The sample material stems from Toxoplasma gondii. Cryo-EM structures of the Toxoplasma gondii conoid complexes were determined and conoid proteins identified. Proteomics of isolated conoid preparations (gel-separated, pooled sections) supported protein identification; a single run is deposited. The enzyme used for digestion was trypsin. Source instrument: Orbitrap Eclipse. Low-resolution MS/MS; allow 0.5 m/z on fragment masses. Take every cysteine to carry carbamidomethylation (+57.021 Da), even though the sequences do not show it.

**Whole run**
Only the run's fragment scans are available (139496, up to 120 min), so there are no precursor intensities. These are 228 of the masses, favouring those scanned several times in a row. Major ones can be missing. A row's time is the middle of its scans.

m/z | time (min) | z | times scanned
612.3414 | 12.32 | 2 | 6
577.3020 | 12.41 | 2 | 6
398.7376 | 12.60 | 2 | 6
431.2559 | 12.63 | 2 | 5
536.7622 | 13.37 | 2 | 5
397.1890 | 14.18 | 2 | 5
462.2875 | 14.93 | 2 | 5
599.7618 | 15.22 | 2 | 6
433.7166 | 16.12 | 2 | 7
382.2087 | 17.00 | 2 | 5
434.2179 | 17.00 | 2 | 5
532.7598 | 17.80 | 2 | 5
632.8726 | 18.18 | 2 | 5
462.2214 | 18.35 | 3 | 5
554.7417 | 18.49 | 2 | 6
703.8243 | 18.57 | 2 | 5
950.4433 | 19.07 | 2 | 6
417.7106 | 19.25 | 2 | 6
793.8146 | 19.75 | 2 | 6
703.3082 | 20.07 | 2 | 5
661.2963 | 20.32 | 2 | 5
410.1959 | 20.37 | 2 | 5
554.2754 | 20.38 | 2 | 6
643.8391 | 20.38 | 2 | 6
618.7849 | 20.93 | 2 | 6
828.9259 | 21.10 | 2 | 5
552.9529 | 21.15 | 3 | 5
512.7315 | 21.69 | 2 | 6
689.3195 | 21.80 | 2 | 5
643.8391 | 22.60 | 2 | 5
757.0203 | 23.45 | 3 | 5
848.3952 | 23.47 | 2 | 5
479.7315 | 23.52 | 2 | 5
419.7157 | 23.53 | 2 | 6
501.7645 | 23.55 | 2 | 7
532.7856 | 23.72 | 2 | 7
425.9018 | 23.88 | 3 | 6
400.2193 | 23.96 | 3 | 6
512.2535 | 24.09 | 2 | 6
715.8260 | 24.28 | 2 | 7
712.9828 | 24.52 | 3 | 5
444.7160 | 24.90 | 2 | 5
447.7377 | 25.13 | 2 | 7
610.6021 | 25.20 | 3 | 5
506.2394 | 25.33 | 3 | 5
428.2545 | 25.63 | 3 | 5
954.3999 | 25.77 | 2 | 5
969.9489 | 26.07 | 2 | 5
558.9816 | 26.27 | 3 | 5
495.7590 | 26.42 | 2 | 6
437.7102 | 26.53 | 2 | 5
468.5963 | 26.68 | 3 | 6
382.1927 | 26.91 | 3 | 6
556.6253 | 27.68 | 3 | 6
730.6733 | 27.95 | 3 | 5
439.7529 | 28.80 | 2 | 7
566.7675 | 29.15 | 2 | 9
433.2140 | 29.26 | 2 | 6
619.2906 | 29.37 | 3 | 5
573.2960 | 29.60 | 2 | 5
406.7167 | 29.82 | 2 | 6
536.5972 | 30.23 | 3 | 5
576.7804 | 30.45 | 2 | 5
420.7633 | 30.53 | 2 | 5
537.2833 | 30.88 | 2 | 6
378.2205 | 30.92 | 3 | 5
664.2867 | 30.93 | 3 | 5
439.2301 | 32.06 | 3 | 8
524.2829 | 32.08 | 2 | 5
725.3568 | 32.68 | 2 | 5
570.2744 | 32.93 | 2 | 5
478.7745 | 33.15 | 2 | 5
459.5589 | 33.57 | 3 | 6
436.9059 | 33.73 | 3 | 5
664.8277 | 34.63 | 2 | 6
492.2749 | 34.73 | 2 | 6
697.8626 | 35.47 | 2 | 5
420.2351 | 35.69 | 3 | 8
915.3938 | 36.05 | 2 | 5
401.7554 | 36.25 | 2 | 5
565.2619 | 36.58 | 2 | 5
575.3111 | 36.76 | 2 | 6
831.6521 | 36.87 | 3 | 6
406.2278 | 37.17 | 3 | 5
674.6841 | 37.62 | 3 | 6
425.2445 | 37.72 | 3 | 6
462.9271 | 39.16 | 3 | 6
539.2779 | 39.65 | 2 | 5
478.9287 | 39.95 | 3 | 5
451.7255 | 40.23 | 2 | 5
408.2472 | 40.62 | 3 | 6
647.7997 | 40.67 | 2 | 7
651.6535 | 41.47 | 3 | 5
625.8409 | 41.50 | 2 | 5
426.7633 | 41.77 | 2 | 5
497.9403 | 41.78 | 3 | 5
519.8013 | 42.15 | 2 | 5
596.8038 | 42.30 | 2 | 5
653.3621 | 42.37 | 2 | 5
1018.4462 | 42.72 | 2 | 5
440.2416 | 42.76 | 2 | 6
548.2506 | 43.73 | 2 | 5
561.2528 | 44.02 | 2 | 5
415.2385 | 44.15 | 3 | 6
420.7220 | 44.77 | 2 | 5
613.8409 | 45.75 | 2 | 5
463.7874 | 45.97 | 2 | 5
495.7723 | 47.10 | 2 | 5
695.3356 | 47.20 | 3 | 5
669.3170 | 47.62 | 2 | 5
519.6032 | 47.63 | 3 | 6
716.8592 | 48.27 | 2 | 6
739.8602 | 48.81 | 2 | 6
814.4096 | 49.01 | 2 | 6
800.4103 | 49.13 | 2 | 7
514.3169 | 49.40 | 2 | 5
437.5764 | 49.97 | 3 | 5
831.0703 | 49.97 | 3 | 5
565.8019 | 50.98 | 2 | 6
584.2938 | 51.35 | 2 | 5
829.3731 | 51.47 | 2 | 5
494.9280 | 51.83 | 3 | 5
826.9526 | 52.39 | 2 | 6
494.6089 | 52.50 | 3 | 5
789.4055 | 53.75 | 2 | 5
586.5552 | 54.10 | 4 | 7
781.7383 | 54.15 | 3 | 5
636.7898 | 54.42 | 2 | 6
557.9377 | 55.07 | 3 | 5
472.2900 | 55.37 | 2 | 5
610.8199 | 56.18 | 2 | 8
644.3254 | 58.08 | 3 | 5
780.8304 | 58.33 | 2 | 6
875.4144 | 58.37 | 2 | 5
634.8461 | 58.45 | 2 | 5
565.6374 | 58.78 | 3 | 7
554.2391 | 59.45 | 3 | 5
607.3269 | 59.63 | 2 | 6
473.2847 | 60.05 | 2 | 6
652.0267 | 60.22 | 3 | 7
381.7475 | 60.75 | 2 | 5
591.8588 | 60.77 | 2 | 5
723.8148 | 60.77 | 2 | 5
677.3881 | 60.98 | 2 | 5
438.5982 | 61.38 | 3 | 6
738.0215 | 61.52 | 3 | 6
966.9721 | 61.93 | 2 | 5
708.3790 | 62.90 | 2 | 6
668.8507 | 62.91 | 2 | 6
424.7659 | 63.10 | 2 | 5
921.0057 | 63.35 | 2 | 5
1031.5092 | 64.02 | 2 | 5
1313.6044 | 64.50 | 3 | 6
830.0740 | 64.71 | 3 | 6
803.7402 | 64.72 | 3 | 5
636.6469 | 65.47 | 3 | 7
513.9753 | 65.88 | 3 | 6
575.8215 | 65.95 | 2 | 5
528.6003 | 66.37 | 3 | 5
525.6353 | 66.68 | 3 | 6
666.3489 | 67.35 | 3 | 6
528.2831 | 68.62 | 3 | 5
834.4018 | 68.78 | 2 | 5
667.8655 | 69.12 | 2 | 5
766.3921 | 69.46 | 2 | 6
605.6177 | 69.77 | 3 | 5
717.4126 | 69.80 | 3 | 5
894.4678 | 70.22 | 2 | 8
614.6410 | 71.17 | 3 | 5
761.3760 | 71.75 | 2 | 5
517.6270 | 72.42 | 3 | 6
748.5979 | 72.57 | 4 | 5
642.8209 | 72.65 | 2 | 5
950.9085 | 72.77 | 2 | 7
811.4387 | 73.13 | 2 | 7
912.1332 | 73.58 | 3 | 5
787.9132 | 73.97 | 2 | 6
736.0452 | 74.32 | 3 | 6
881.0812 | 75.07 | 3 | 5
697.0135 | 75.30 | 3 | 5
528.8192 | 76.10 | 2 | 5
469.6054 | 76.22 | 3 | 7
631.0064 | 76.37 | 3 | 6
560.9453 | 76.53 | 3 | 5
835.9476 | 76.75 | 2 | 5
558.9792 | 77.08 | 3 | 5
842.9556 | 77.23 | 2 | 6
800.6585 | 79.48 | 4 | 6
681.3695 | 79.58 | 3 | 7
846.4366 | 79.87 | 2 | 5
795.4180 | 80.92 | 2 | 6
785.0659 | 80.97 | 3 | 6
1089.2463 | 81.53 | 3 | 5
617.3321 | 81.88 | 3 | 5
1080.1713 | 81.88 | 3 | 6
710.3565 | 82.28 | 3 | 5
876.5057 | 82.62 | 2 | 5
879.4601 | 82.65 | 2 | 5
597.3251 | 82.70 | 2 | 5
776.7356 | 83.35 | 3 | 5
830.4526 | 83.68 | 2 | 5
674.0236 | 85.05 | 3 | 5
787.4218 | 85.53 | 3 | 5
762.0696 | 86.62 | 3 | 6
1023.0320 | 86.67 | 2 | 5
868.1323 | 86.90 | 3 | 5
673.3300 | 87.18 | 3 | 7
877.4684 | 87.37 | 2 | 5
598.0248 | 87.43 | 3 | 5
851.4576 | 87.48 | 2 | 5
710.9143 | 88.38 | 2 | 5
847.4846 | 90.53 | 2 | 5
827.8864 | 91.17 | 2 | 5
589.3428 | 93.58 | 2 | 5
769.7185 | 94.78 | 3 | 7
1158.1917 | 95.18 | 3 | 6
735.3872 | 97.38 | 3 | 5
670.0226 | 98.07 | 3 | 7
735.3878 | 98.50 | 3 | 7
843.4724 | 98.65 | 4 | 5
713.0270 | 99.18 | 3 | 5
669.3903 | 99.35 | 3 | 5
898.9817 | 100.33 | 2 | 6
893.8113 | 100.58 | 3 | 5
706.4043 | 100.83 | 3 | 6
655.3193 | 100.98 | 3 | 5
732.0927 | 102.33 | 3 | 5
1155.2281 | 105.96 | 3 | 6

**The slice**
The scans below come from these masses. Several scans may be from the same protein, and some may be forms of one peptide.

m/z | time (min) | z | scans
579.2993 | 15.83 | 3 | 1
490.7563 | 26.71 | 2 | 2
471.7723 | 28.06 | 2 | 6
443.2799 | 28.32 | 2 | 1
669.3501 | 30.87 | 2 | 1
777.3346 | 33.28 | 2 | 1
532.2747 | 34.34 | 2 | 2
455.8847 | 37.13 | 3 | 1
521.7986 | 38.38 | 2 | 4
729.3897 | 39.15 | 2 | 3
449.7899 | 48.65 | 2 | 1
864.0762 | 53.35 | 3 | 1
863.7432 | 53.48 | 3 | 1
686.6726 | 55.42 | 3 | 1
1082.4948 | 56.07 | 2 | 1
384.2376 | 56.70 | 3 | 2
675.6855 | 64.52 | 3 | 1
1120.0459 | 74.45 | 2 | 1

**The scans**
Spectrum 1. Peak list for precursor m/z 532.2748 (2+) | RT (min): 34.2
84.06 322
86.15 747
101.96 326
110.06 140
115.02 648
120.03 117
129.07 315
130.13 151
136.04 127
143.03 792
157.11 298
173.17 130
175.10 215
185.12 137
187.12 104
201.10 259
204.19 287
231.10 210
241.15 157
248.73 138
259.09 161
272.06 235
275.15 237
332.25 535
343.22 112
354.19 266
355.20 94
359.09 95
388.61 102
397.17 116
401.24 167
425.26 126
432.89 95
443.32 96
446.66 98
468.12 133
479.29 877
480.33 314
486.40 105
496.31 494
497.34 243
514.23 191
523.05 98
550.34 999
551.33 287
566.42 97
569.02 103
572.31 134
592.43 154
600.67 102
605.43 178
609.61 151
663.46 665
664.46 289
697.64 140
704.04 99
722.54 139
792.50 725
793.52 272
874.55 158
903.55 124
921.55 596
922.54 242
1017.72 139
Shortlist:
1. AAEELAFGAGK (0.99)
Fragment ions:
550.34,y6+
479.29,y5+
143.03,b2+
86.15,imm(L/I)
792.50,y8+
663.46,y7+
115.02,a2+
921.55,y9+
332.25,y4+
496.31,b5-H2O+
129.07,y1-H2O+
480.33,y5+ isotope
664.46,y7+ isotope
551.33,y6+ isotope
204.19,y2+
793.52,y8+ isotope
922.54,y9+ isotope
275.15,y3+
272.06,b3+
514.23,b5+
401.24,b4+
120.03,imm(F)
187.12,y2-NH3+

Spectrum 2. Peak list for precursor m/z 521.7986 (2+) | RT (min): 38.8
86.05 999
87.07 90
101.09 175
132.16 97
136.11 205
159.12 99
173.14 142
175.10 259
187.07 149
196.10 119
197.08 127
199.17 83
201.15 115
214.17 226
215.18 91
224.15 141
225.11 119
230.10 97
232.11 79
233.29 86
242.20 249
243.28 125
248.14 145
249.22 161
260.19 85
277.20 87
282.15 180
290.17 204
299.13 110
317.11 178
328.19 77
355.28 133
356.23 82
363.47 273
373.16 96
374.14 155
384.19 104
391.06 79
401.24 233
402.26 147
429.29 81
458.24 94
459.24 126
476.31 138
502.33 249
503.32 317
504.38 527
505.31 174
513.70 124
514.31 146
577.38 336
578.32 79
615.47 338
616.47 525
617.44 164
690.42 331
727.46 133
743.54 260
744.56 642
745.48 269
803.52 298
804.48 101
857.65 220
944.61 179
Shortlist: no peptide assigned

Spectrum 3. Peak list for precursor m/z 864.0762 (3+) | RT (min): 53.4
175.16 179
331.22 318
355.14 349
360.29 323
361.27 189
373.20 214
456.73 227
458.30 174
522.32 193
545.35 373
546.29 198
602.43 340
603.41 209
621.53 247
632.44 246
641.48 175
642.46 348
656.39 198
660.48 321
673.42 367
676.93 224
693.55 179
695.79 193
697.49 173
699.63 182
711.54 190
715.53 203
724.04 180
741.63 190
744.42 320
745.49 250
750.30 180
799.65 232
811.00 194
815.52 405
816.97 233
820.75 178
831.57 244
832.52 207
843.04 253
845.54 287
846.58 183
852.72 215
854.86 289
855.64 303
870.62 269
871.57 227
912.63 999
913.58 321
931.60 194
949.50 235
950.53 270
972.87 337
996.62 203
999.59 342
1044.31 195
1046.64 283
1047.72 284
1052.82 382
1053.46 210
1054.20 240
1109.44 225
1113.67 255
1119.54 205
Shortlist:
1. EDQLCFRPSQSGANSPAAAGVDGVR as its M+1 isotope (0.98)
Fragment ions:
912.63,y10+
815.52,y9+
1052.82,y21++
545.35,y5+
673.42,y7+
999.59,y11+
602.43,y6+
972.87,y20++
913.58,y10+ isotope
744.42,y8+
331.22,y3+
1046.64,b8+
1113.67,y12+
621.53,y14++
949.50,b7+
1109.44,y22++
373.20,b3+
175.16,y1+
458.30,a4+

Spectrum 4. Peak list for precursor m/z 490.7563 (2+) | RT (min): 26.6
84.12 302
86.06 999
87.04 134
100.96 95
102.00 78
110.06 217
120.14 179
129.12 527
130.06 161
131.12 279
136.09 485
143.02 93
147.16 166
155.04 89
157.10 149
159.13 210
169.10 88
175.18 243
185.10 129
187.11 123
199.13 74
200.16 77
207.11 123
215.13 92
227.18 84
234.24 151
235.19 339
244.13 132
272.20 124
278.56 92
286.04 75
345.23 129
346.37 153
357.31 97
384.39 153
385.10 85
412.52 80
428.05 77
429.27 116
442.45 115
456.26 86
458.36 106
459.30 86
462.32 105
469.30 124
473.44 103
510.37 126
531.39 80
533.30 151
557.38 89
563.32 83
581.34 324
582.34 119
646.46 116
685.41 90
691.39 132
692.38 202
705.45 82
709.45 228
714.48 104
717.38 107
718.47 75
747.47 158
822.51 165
Shortlist:
1. SAIQAFESK (0.99)
Fragment ions:
86.06,imm(L/I)
129.12,y1-H2O+
581.34,y5+
131.12,a2+
709.45,y6+
159.13,b2+
692.38,y6-NH3+
120.14,imm(F)
147.16,y1+
822.51,y7+
747.47,b7+
234.24,y2+
691.39,y6-H2O+
345.23,y3-H2O+
510.37,y4+
272.20,b3+
582.34,y5+ isotope
563.32,y5-H2O+

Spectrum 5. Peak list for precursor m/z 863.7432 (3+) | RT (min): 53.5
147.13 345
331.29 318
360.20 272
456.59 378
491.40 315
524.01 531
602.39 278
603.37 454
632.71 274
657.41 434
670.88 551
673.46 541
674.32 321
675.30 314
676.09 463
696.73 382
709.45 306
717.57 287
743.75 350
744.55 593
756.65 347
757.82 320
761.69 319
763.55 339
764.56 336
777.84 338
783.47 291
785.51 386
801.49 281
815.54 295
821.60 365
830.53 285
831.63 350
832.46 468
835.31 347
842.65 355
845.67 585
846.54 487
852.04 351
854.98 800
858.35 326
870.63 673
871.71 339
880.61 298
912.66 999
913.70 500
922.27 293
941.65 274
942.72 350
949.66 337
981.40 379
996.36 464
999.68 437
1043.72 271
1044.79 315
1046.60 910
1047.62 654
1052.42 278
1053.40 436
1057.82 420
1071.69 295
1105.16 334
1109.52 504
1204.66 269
Shortlist:
1. EDQLCFRPSQSGANSPAAAGVDGVR (0.99)
Fragment ions:
912.66,y10+
1046.60,b8+
1047.62,b8+ isotope
744.55,y8+
673.46,y7+
524.01,b8++
1109.52,y22++
913.70,y10+ isotope
999.68,y11+
331.29,y3+
815.54,y9+
830.53,b15-H2O++
602.39,y6+
1052.42,y21++
1043.72,y21-H2O++

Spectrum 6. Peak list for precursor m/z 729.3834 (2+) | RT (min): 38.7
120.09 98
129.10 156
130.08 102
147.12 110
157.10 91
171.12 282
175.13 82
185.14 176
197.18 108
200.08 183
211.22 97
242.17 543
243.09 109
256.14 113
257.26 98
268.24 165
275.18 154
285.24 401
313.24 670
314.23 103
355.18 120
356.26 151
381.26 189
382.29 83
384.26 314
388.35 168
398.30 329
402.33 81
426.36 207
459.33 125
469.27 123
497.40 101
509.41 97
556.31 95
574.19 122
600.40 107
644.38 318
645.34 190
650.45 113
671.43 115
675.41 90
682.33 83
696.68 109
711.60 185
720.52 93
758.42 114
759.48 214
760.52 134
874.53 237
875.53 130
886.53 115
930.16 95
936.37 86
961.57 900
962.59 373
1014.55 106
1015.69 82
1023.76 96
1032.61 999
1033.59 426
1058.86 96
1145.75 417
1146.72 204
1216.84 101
Shortlist:
1. LGAALASDDGQALQK (0.99)
Fragment ions:
1032.61,y10+
961.57,y9+
313.24,b4+
242.17,b3+
1033.59,y10+ isotope
1145.75,y11+
285.24,a4+
962.59,y9+ isotope
398.30,a5+
644.38,y6+
171.12,b2+
874.53,y8+
759.48,y7+
426.36,b5+
1146.72,y11+ isotope
388.35,y3+
275.18,y2+
760.52,y7+ isotope
875.53,y8+ isotope
459.33,y4+
671.43,a8+
147.12,y1+
1014.55,y10-H2O+
1216.84,y12+
497.40,b6+
720.52,precursor-H2O++
1015.69,y10-H2O+ isotope

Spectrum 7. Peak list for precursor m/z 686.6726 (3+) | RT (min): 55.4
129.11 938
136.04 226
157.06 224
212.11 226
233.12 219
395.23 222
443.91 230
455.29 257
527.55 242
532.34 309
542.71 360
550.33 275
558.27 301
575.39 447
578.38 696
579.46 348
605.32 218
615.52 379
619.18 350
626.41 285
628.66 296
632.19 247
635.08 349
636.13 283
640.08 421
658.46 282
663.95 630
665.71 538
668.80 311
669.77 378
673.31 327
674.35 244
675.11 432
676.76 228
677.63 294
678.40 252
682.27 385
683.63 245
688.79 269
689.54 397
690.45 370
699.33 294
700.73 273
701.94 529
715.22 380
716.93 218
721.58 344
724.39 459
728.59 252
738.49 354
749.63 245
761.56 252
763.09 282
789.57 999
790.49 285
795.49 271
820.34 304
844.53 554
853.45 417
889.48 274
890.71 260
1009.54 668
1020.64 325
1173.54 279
Shortlist:
1. NRPPIPNPYGVDYSPTDR (0.99)
Fragment ions:
789.57,b7+
578.38,b5+
1009.54,y9+
575.39,y5+
853.45,y7+
738.49,y6+
579.46,b5+ isotope
790.49,b7+ isotope
626.41,y11-H2O++
658.46,b6-NH3+
761.56,a7+
683.63,y12-H2O++
443.91,b8++
395.23,b7++
233.12,b4++

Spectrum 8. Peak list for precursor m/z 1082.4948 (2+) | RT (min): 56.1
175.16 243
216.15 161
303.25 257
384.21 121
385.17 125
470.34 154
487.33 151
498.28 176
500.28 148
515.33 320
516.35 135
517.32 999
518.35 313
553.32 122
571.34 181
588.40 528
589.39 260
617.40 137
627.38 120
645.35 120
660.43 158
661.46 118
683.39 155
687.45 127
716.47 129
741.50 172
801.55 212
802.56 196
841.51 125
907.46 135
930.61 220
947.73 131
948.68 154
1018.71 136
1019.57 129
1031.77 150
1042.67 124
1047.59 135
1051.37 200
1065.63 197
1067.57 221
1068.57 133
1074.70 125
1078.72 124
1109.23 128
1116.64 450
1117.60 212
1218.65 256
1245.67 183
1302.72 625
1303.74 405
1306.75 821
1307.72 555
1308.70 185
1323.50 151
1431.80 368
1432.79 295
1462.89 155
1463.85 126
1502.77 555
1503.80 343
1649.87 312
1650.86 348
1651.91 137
Shortlist:
1. GETNLFAEGEGEENVAPSGTR (0.99)
Fragment ions:
517.32,y5+
1302.72,y13+
1502.77,y15+
588.40,y6+
1116.64,y11+
1303.74,y13+ isotope
1431.80,y14+
1650.86,y16+ isotope
1503.80,y15+ isotope
515.33,b5+
518.35,y5+ isotope
1649.87,y16+
1432.79,y14+ isotope
589.39,y6+ isotope
175.16,y1+
930.61,y9+
801.55,y8+
1117.60,y11+ isotope
1245.67,y12+
571.34,y6-NH3+
498.28,b5-NH3+
487.33,a5+
500.28,y5-NH3+
516.35,b5+ isotope
716.47,b7-NH3+
687.45,y7+
385.17,b4-NH3+
1042.67,y10-NH3+
384.21,b4-H2O+
645.35,b6-NH3+

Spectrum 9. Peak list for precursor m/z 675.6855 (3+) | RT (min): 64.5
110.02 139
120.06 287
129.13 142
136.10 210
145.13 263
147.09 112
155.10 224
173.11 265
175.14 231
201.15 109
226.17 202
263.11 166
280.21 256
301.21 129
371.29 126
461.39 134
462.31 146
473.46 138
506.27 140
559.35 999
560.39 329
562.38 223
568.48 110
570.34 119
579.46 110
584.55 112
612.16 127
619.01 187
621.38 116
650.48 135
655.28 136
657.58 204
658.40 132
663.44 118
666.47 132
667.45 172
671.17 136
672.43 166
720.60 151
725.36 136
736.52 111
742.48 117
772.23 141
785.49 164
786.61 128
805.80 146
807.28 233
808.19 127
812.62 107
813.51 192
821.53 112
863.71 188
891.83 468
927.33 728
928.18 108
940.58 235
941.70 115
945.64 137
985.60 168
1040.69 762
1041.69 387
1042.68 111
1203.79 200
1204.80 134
Shortlist:
1. ATAGDAVVHYPSALLPSAER (0.99)
Fragment ions:
559.35,y5+
1040.69,y10+
927.33,y18++
891.83,y17++
1041.69,y10+ isotope
560.39,y5+ isotope
173.11,b2+
145.13,a2+
280.21,y5++
175.14,y1+
155.10,b2-H2O+
136.10,imm(Y)
226.17,b3-H2O+
1203.79,y11+
667.45,b8-H2O+
985.60,b10+
672.43,y6+
785.49,y7+
720.60,y13++
462.31,y4+
805.80,y15++
110.02,imm(H)
671.17,y12++
1204.80,y11+ isotope
301.21,b4+

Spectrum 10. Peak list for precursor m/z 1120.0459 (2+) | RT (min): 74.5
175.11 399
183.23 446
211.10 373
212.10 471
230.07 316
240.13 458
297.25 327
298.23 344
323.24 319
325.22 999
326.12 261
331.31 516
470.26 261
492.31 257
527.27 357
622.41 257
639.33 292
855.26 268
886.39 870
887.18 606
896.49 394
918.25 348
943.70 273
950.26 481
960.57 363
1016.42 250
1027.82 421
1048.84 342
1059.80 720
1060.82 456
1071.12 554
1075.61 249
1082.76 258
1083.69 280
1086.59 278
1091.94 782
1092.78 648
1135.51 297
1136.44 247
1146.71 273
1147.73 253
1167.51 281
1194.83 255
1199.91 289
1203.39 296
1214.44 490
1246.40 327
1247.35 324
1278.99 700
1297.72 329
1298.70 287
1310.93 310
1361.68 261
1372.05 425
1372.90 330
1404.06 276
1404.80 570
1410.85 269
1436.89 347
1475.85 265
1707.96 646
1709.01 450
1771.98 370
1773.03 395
Shortlist: none found

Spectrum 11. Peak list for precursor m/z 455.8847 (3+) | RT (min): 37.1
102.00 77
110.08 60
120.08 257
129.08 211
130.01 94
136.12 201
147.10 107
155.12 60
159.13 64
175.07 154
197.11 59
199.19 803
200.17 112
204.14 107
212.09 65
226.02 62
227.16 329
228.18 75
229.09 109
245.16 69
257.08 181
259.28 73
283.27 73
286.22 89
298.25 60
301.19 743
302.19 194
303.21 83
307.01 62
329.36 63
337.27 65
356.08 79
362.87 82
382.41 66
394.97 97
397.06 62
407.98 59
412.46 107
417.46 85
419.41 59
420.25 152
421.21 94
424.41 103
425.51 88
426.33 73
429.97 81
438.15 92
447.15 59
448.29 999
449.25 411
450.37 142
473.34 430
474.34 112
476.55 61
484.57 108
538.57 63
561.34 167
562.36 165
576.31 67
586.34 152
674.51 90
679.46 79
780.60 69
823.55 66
Shortlist: no peptide assigned

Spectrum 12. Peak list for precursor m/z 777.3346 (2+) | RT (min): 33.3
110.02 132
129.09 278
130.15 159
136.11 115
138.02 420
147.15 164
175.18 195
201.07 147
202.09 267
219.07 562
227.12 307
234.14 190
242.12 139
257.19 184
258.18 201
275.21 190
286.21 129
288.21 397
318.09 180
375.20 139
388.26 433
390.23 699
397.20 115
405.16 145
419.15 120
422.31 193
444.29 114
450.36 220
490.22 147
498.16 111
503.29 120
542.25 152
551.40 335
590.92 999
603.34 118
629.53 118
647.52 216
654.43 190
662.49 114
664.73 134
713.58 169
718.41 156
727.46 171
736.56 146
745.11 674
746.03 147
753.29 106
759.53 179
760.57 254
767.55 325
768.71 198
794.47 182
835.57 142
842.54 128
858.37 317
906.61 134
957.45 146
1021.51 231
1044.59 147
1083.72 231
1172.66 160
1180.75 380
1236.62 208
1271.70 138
Shortlist:
1. AM(+15.99)VTNYGM(+15.99)GFTDSK (0.99)
Fragment ions:
219.07,b2+
858.37,y8+
129.09,y1-H2O+
1021.51,y9+
450.36,y4+
1236.62,y11+
654.43,y6+
234.14,y2+
318.09,b3+
147.15,y1+
201.07,b2-H2O+
957.45,b9+
419.15,b4+
136.11,imm(Y)
753.29,b7+

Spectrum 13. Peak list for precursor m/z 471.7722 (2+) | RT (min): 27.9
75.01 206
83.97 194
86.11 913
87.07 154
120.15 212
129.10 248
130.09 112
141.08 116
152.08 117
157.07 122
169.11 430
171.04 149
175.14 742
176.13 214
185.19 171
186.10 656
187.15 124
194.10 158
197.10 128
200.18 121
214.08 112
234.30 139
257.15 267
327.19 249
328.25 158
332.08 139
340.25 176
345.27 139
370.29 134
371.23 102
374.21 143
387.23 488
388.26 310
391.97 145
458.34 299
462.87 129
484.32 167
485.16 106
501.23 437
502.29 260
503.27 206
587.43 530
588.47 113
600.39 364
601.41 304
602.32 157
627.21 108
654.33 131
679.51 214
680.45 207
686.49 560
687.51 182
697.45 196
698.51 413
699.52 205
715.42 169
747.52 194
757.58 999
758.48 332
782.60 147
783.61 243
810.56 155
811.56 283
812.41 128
Shortlist:
1. GQAVELAVR (0.95)
Fragment ions:
757.58,y7+
86.11,imm(L/I)
175.14,y1+
186.10,b2+
686.49,y6+
587.43,y5+
169.11,b2-NH3+
758.48,y7+ isotope
458.34,y4+
257.15,b3+
687.51,y6+ isotope
345.27,y3+
462.87,precursor-H2O++
588.47,y5+ isotope

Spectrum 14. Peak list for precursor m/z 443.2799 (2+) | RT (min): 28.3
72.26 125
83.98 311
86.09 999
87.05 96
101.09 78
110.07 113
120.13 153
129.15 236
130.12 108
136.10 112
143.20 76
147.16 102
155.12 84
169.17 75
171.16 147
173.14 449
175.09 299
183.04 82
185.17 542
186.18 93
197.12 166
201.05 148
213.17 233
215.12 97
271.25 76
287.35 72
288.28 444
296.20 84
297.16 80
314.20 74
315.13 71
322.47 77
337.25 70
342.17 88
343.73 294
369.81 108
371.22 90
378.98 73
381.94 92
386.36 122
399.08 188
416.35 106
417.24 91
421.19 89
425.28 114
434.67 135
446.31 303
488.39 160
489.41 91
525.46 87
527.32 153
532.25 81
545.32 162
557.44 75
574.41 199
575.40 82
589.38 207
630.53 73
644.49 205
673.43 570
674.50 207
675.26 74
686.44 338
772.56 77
Shortlist:
1. LVVQSAIR (0.95)
Fragment ions:
673.43,y6+
185.17,a2+
288.28,y2+
446.31,y4+
175.09,y1+
213.17,b2+
674.50,y6+ isotope
574.41,y5+
527.32,b5+
575.40,y5+ isotope
772.56,y7+
271.25,y2-NH3+
557.44,y5-NH3+
337.25,y6++

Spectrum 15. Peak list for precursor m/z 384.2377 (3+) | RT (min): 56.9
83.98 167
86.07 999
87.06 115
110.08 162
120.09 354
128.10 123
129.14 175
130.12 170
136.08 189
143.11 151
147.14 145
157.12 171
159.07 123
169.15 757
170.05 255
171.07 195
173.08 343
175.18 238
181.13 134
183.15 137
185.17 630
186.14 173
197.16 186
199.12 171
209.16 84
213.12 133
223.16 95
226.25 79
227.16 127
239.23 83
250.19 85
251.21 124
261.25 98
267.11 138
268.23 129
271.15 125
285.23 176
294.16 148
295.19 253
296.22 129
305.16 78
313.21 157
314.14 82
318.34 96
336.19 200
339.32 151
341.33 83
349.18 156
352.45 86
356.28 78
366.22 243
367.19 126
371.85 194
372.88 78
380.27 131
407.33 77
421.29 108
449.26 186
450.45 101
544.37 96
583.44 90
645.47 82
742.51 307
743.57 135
Shortlist:
1. LVPVPTHLFK (0.99)
Fragment ions:
86.07,imm(L/I)
185.17,a2+
120.09,imm(F)
742.51,y6+
371.85,y6++
129.14,y1-H2O+
110.08,imm(H)
294.16,y2+
147.14,y1+
743.57,y6+ isotope
213.12,b2+
421.29,y7++
544.37,y4+
645.47,y5+
407.33,y3+

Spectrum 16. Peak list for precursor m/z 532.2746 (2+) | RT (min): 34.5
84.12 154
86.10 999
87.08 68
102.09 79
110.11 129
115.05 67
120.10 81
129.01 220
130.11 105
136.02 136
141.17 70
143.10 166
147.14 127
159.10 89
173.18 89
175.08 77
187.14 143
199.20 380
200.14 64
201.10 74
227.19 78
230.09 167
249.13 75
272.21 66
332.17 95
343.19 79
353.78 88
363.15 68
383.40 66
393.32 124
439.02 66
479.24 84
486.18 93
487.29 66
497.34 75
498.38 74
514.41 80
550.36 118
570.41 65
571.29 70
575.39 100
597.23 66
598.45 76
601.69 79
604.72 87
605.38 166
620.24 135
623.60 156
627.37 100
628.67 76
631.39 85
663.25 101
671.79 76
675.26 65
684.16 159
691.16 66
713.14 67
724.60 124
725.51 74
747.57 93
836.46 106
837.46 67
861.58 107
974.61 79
The same precursor as scan 1 and at about the same time. Shared peaks include that scan's b2+, b3+, b5+, y4+, y5+, y6+ and y7+.
Shortlist:
1. AAEELAFGAGK (0.99)
Fragment ions:
86.10,imm(L/I)
143.10,b2+
187.14,y2-NH3+
147.14,y1+
550.36,y6+
663.25,y7+
332.17,y4+
479.24,y5+
120.10,imm(F)
514.41,b5+
974.61,y10-H2O+
115.05,a2+
272.21,b3+

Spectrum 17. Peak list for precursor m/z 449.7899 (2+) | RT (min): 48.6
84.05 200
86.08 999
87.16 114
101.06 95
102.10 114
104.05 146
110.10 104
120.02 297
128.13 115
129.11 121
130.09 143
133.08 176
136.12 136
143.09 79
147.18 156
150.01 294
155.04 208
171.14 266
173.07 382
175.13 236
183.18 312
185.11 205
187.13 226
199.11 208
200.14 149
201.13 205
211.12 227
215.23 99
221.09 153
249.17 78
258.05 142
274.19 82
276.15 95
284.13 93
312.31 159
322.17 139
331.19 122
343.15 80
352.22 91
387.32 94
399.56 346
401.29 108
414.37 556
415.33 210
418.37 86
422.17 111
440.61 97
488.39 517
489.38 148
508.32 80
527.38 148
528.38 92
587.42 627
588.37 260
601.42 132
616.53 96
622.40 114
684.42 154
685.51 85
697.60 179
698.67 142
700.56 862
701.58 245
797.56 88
Shortlist:
1. TPLVTLVR (0.99)
Fragment ions:
86.08,imm(L/I)
700.56,y6+
587.42,y5+
488.39,y4+
399.56,y7++
171.14,a2+
588.37,y5+ isotope
701.58,y6+ isotope
175.13,y1+
199.11,b2+
312.31,b3+
489.38,y4+ isotope
387.32,y3+
797.56,y7+
274.19,y2+

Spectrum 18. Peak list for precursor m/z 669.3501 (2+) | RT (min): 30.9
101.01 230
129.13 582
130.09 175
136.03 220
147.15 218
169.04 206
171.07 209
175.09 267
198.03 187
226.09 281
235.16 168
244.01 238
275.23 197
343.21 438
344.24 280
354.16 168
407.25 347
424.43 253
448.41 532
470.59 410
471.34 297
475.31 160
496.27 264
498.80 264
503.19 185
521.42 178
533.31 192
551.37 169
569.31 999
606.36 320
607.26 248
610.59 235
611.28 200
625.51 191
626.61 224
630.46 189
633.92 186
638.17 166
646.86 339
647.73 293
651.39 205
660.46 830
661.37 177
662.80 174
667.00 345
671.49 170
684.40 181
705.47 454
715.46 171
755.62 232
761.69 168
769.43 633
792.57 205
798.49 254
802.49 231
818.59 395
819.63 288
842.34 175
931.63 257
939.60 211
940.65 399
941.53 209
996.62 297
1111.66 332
Shortlist:
1. QDYLLVSDEKK (0.95)
Fragment ions:
660.46,precursor-H2O++
129.13,y1-H2O+
705.47,y6+
818.59,y7+
407.25,b3+
606.36,y5+
226.09,b2-H2O+
931.63,y8+
802.49,b7-NH3+
136.03,imm(Y)
147.15,y1+
275.23,y2+
503.19,b4-NH3+
715.46,b6-NH3+

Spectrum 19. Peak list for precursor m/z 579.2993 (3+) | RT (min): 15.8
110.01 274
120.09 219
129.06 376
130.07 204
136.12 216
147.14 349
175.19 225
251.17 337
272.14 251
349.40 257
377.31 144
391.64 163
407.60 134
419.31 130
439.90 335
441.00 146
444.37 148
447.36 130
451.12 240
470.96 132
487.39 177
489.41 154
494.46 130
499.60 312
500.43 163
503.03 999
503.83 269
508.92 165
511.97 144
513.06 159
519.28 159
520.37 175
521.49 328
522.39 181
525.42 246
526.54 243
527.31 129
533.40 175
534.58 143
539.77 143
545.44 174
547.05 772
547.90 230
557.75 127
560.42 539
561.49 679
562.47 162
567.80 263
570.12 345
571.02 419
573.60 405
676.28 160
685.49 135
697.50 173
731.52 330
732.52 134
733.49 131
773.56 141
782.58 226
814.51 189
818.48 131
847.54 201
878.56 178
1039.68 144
Shortlist:
1. RPASPLSSNEHGAASVR (0.35)
Fragment ions:
560.42,y6+
573.60,precursor-H2O+++
129.06,a1+
521.49,b16+++
110.01,imm(H)
349.40,y7++
175.19,y1+
520.37,b10++
697.50,y7+
1039.68,b10+
470.96,y9++
557.75,y11++

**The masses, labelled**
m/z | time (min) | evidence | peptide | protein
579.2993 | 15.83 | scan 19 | RPASPLSSNEHGAASVR (only a guess) | DNA/RNA non-specific endonuclease (S8FF13), if the peptide is right
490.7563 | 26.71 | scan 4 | SAIQAFESK | Poly [ADP-ribose] polymerase (S8GIX6)
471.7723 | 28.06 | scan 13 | GQAVELAVR | asparagine--tRNA ligase (S8EYC0)
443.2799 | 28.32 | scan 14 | LVVQSAIR | dCMP deaminase (S8EXJ3)
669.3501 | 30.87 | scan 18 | QDYLLVSDEKK | ATP-dependent metallopeptidase HflB subfamily protein (A0A7J6JTB3)
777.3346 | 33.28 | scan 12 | AM(+15.99)VTNYGM(+15.99)GFTDSK | ATP-dependent metallopeptidase HflB subfamily protein (A0A7J6JTB3)
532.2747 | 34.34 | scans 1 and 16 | AAEELAFGAGK | ATP-dependent metallopeptidase HflB subfamily protein (A0A7J6JTB3)
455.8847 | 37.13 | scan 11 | unlabelled | -
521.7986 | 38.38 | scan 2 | unlabelled | -
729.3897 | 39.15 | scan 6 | LGAALASDDGQALQK | DNA/RNA non-specific endonuclease (S8FF13)
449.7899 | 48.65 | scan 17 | TPLVTLVR | DNA/RNA non-specific endonuclease (S8FF13)
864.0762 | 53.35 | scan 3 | EDQLCFRPSQSGANSPAAAGVDGVR as its M+1 isotope | dCMP deaminase (S8EXJ3)
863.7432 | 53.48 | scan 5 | EDQLCFRPSQSGANSPAAAGVDGVR | dCMP deaminase (S8EXJ3)
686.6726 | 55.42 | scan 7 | NRPPIPNPYGVDYSPTDR | Poly [ADP-ribose] polymerase (S8GIX6)
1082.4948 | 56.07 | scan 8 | GETNLFAEGEGEENVAPSGTR | Flap endonuclease 1 (A0A125YP07)
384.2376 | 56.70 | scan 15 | LVPVPTHLFK | DNA/RNA non-specific endonuclease (S8FF13)
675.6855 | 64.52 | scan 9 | ATAGDAVVHYPSALLPSAER | DNA/RNA non-specific endonuclease (S8FF13)
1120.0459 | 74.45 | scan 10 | unlabelled | -

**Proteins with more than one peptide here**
- Scans 1, 12, 16 and 18: 3 peptides of ATP-dependent metallopeptidase HflB subfamily protein (TGRH88_057360, A0A7J6JTB3). These scans cover residues 755-765, 783-796 and 804-814 of its 1005 residues.
- Scans 3, 5 and 14: 2 peptides of dCMP deaminase (TGME49_200430, S8EXJ3). These scans cover residues 295-319 and 462-469 of its 514 residues.
- Scans 4 and 7: 2 peptides of Poly [ADP-ribose] polymerase (TGME49_270840, S8GIX6). These scans cover residues 8-25 and 530-538 of its 1012 residues.
- Scans 6, 9, 15 and 17: 4 peptides of DNA/RNA non-specific endonuclease (TGME49_208710, S8FF13). These scans cover residues 156-175, 200-214, 400-407 and 686-695 of its 991 residues. Scan 19 may belong here too.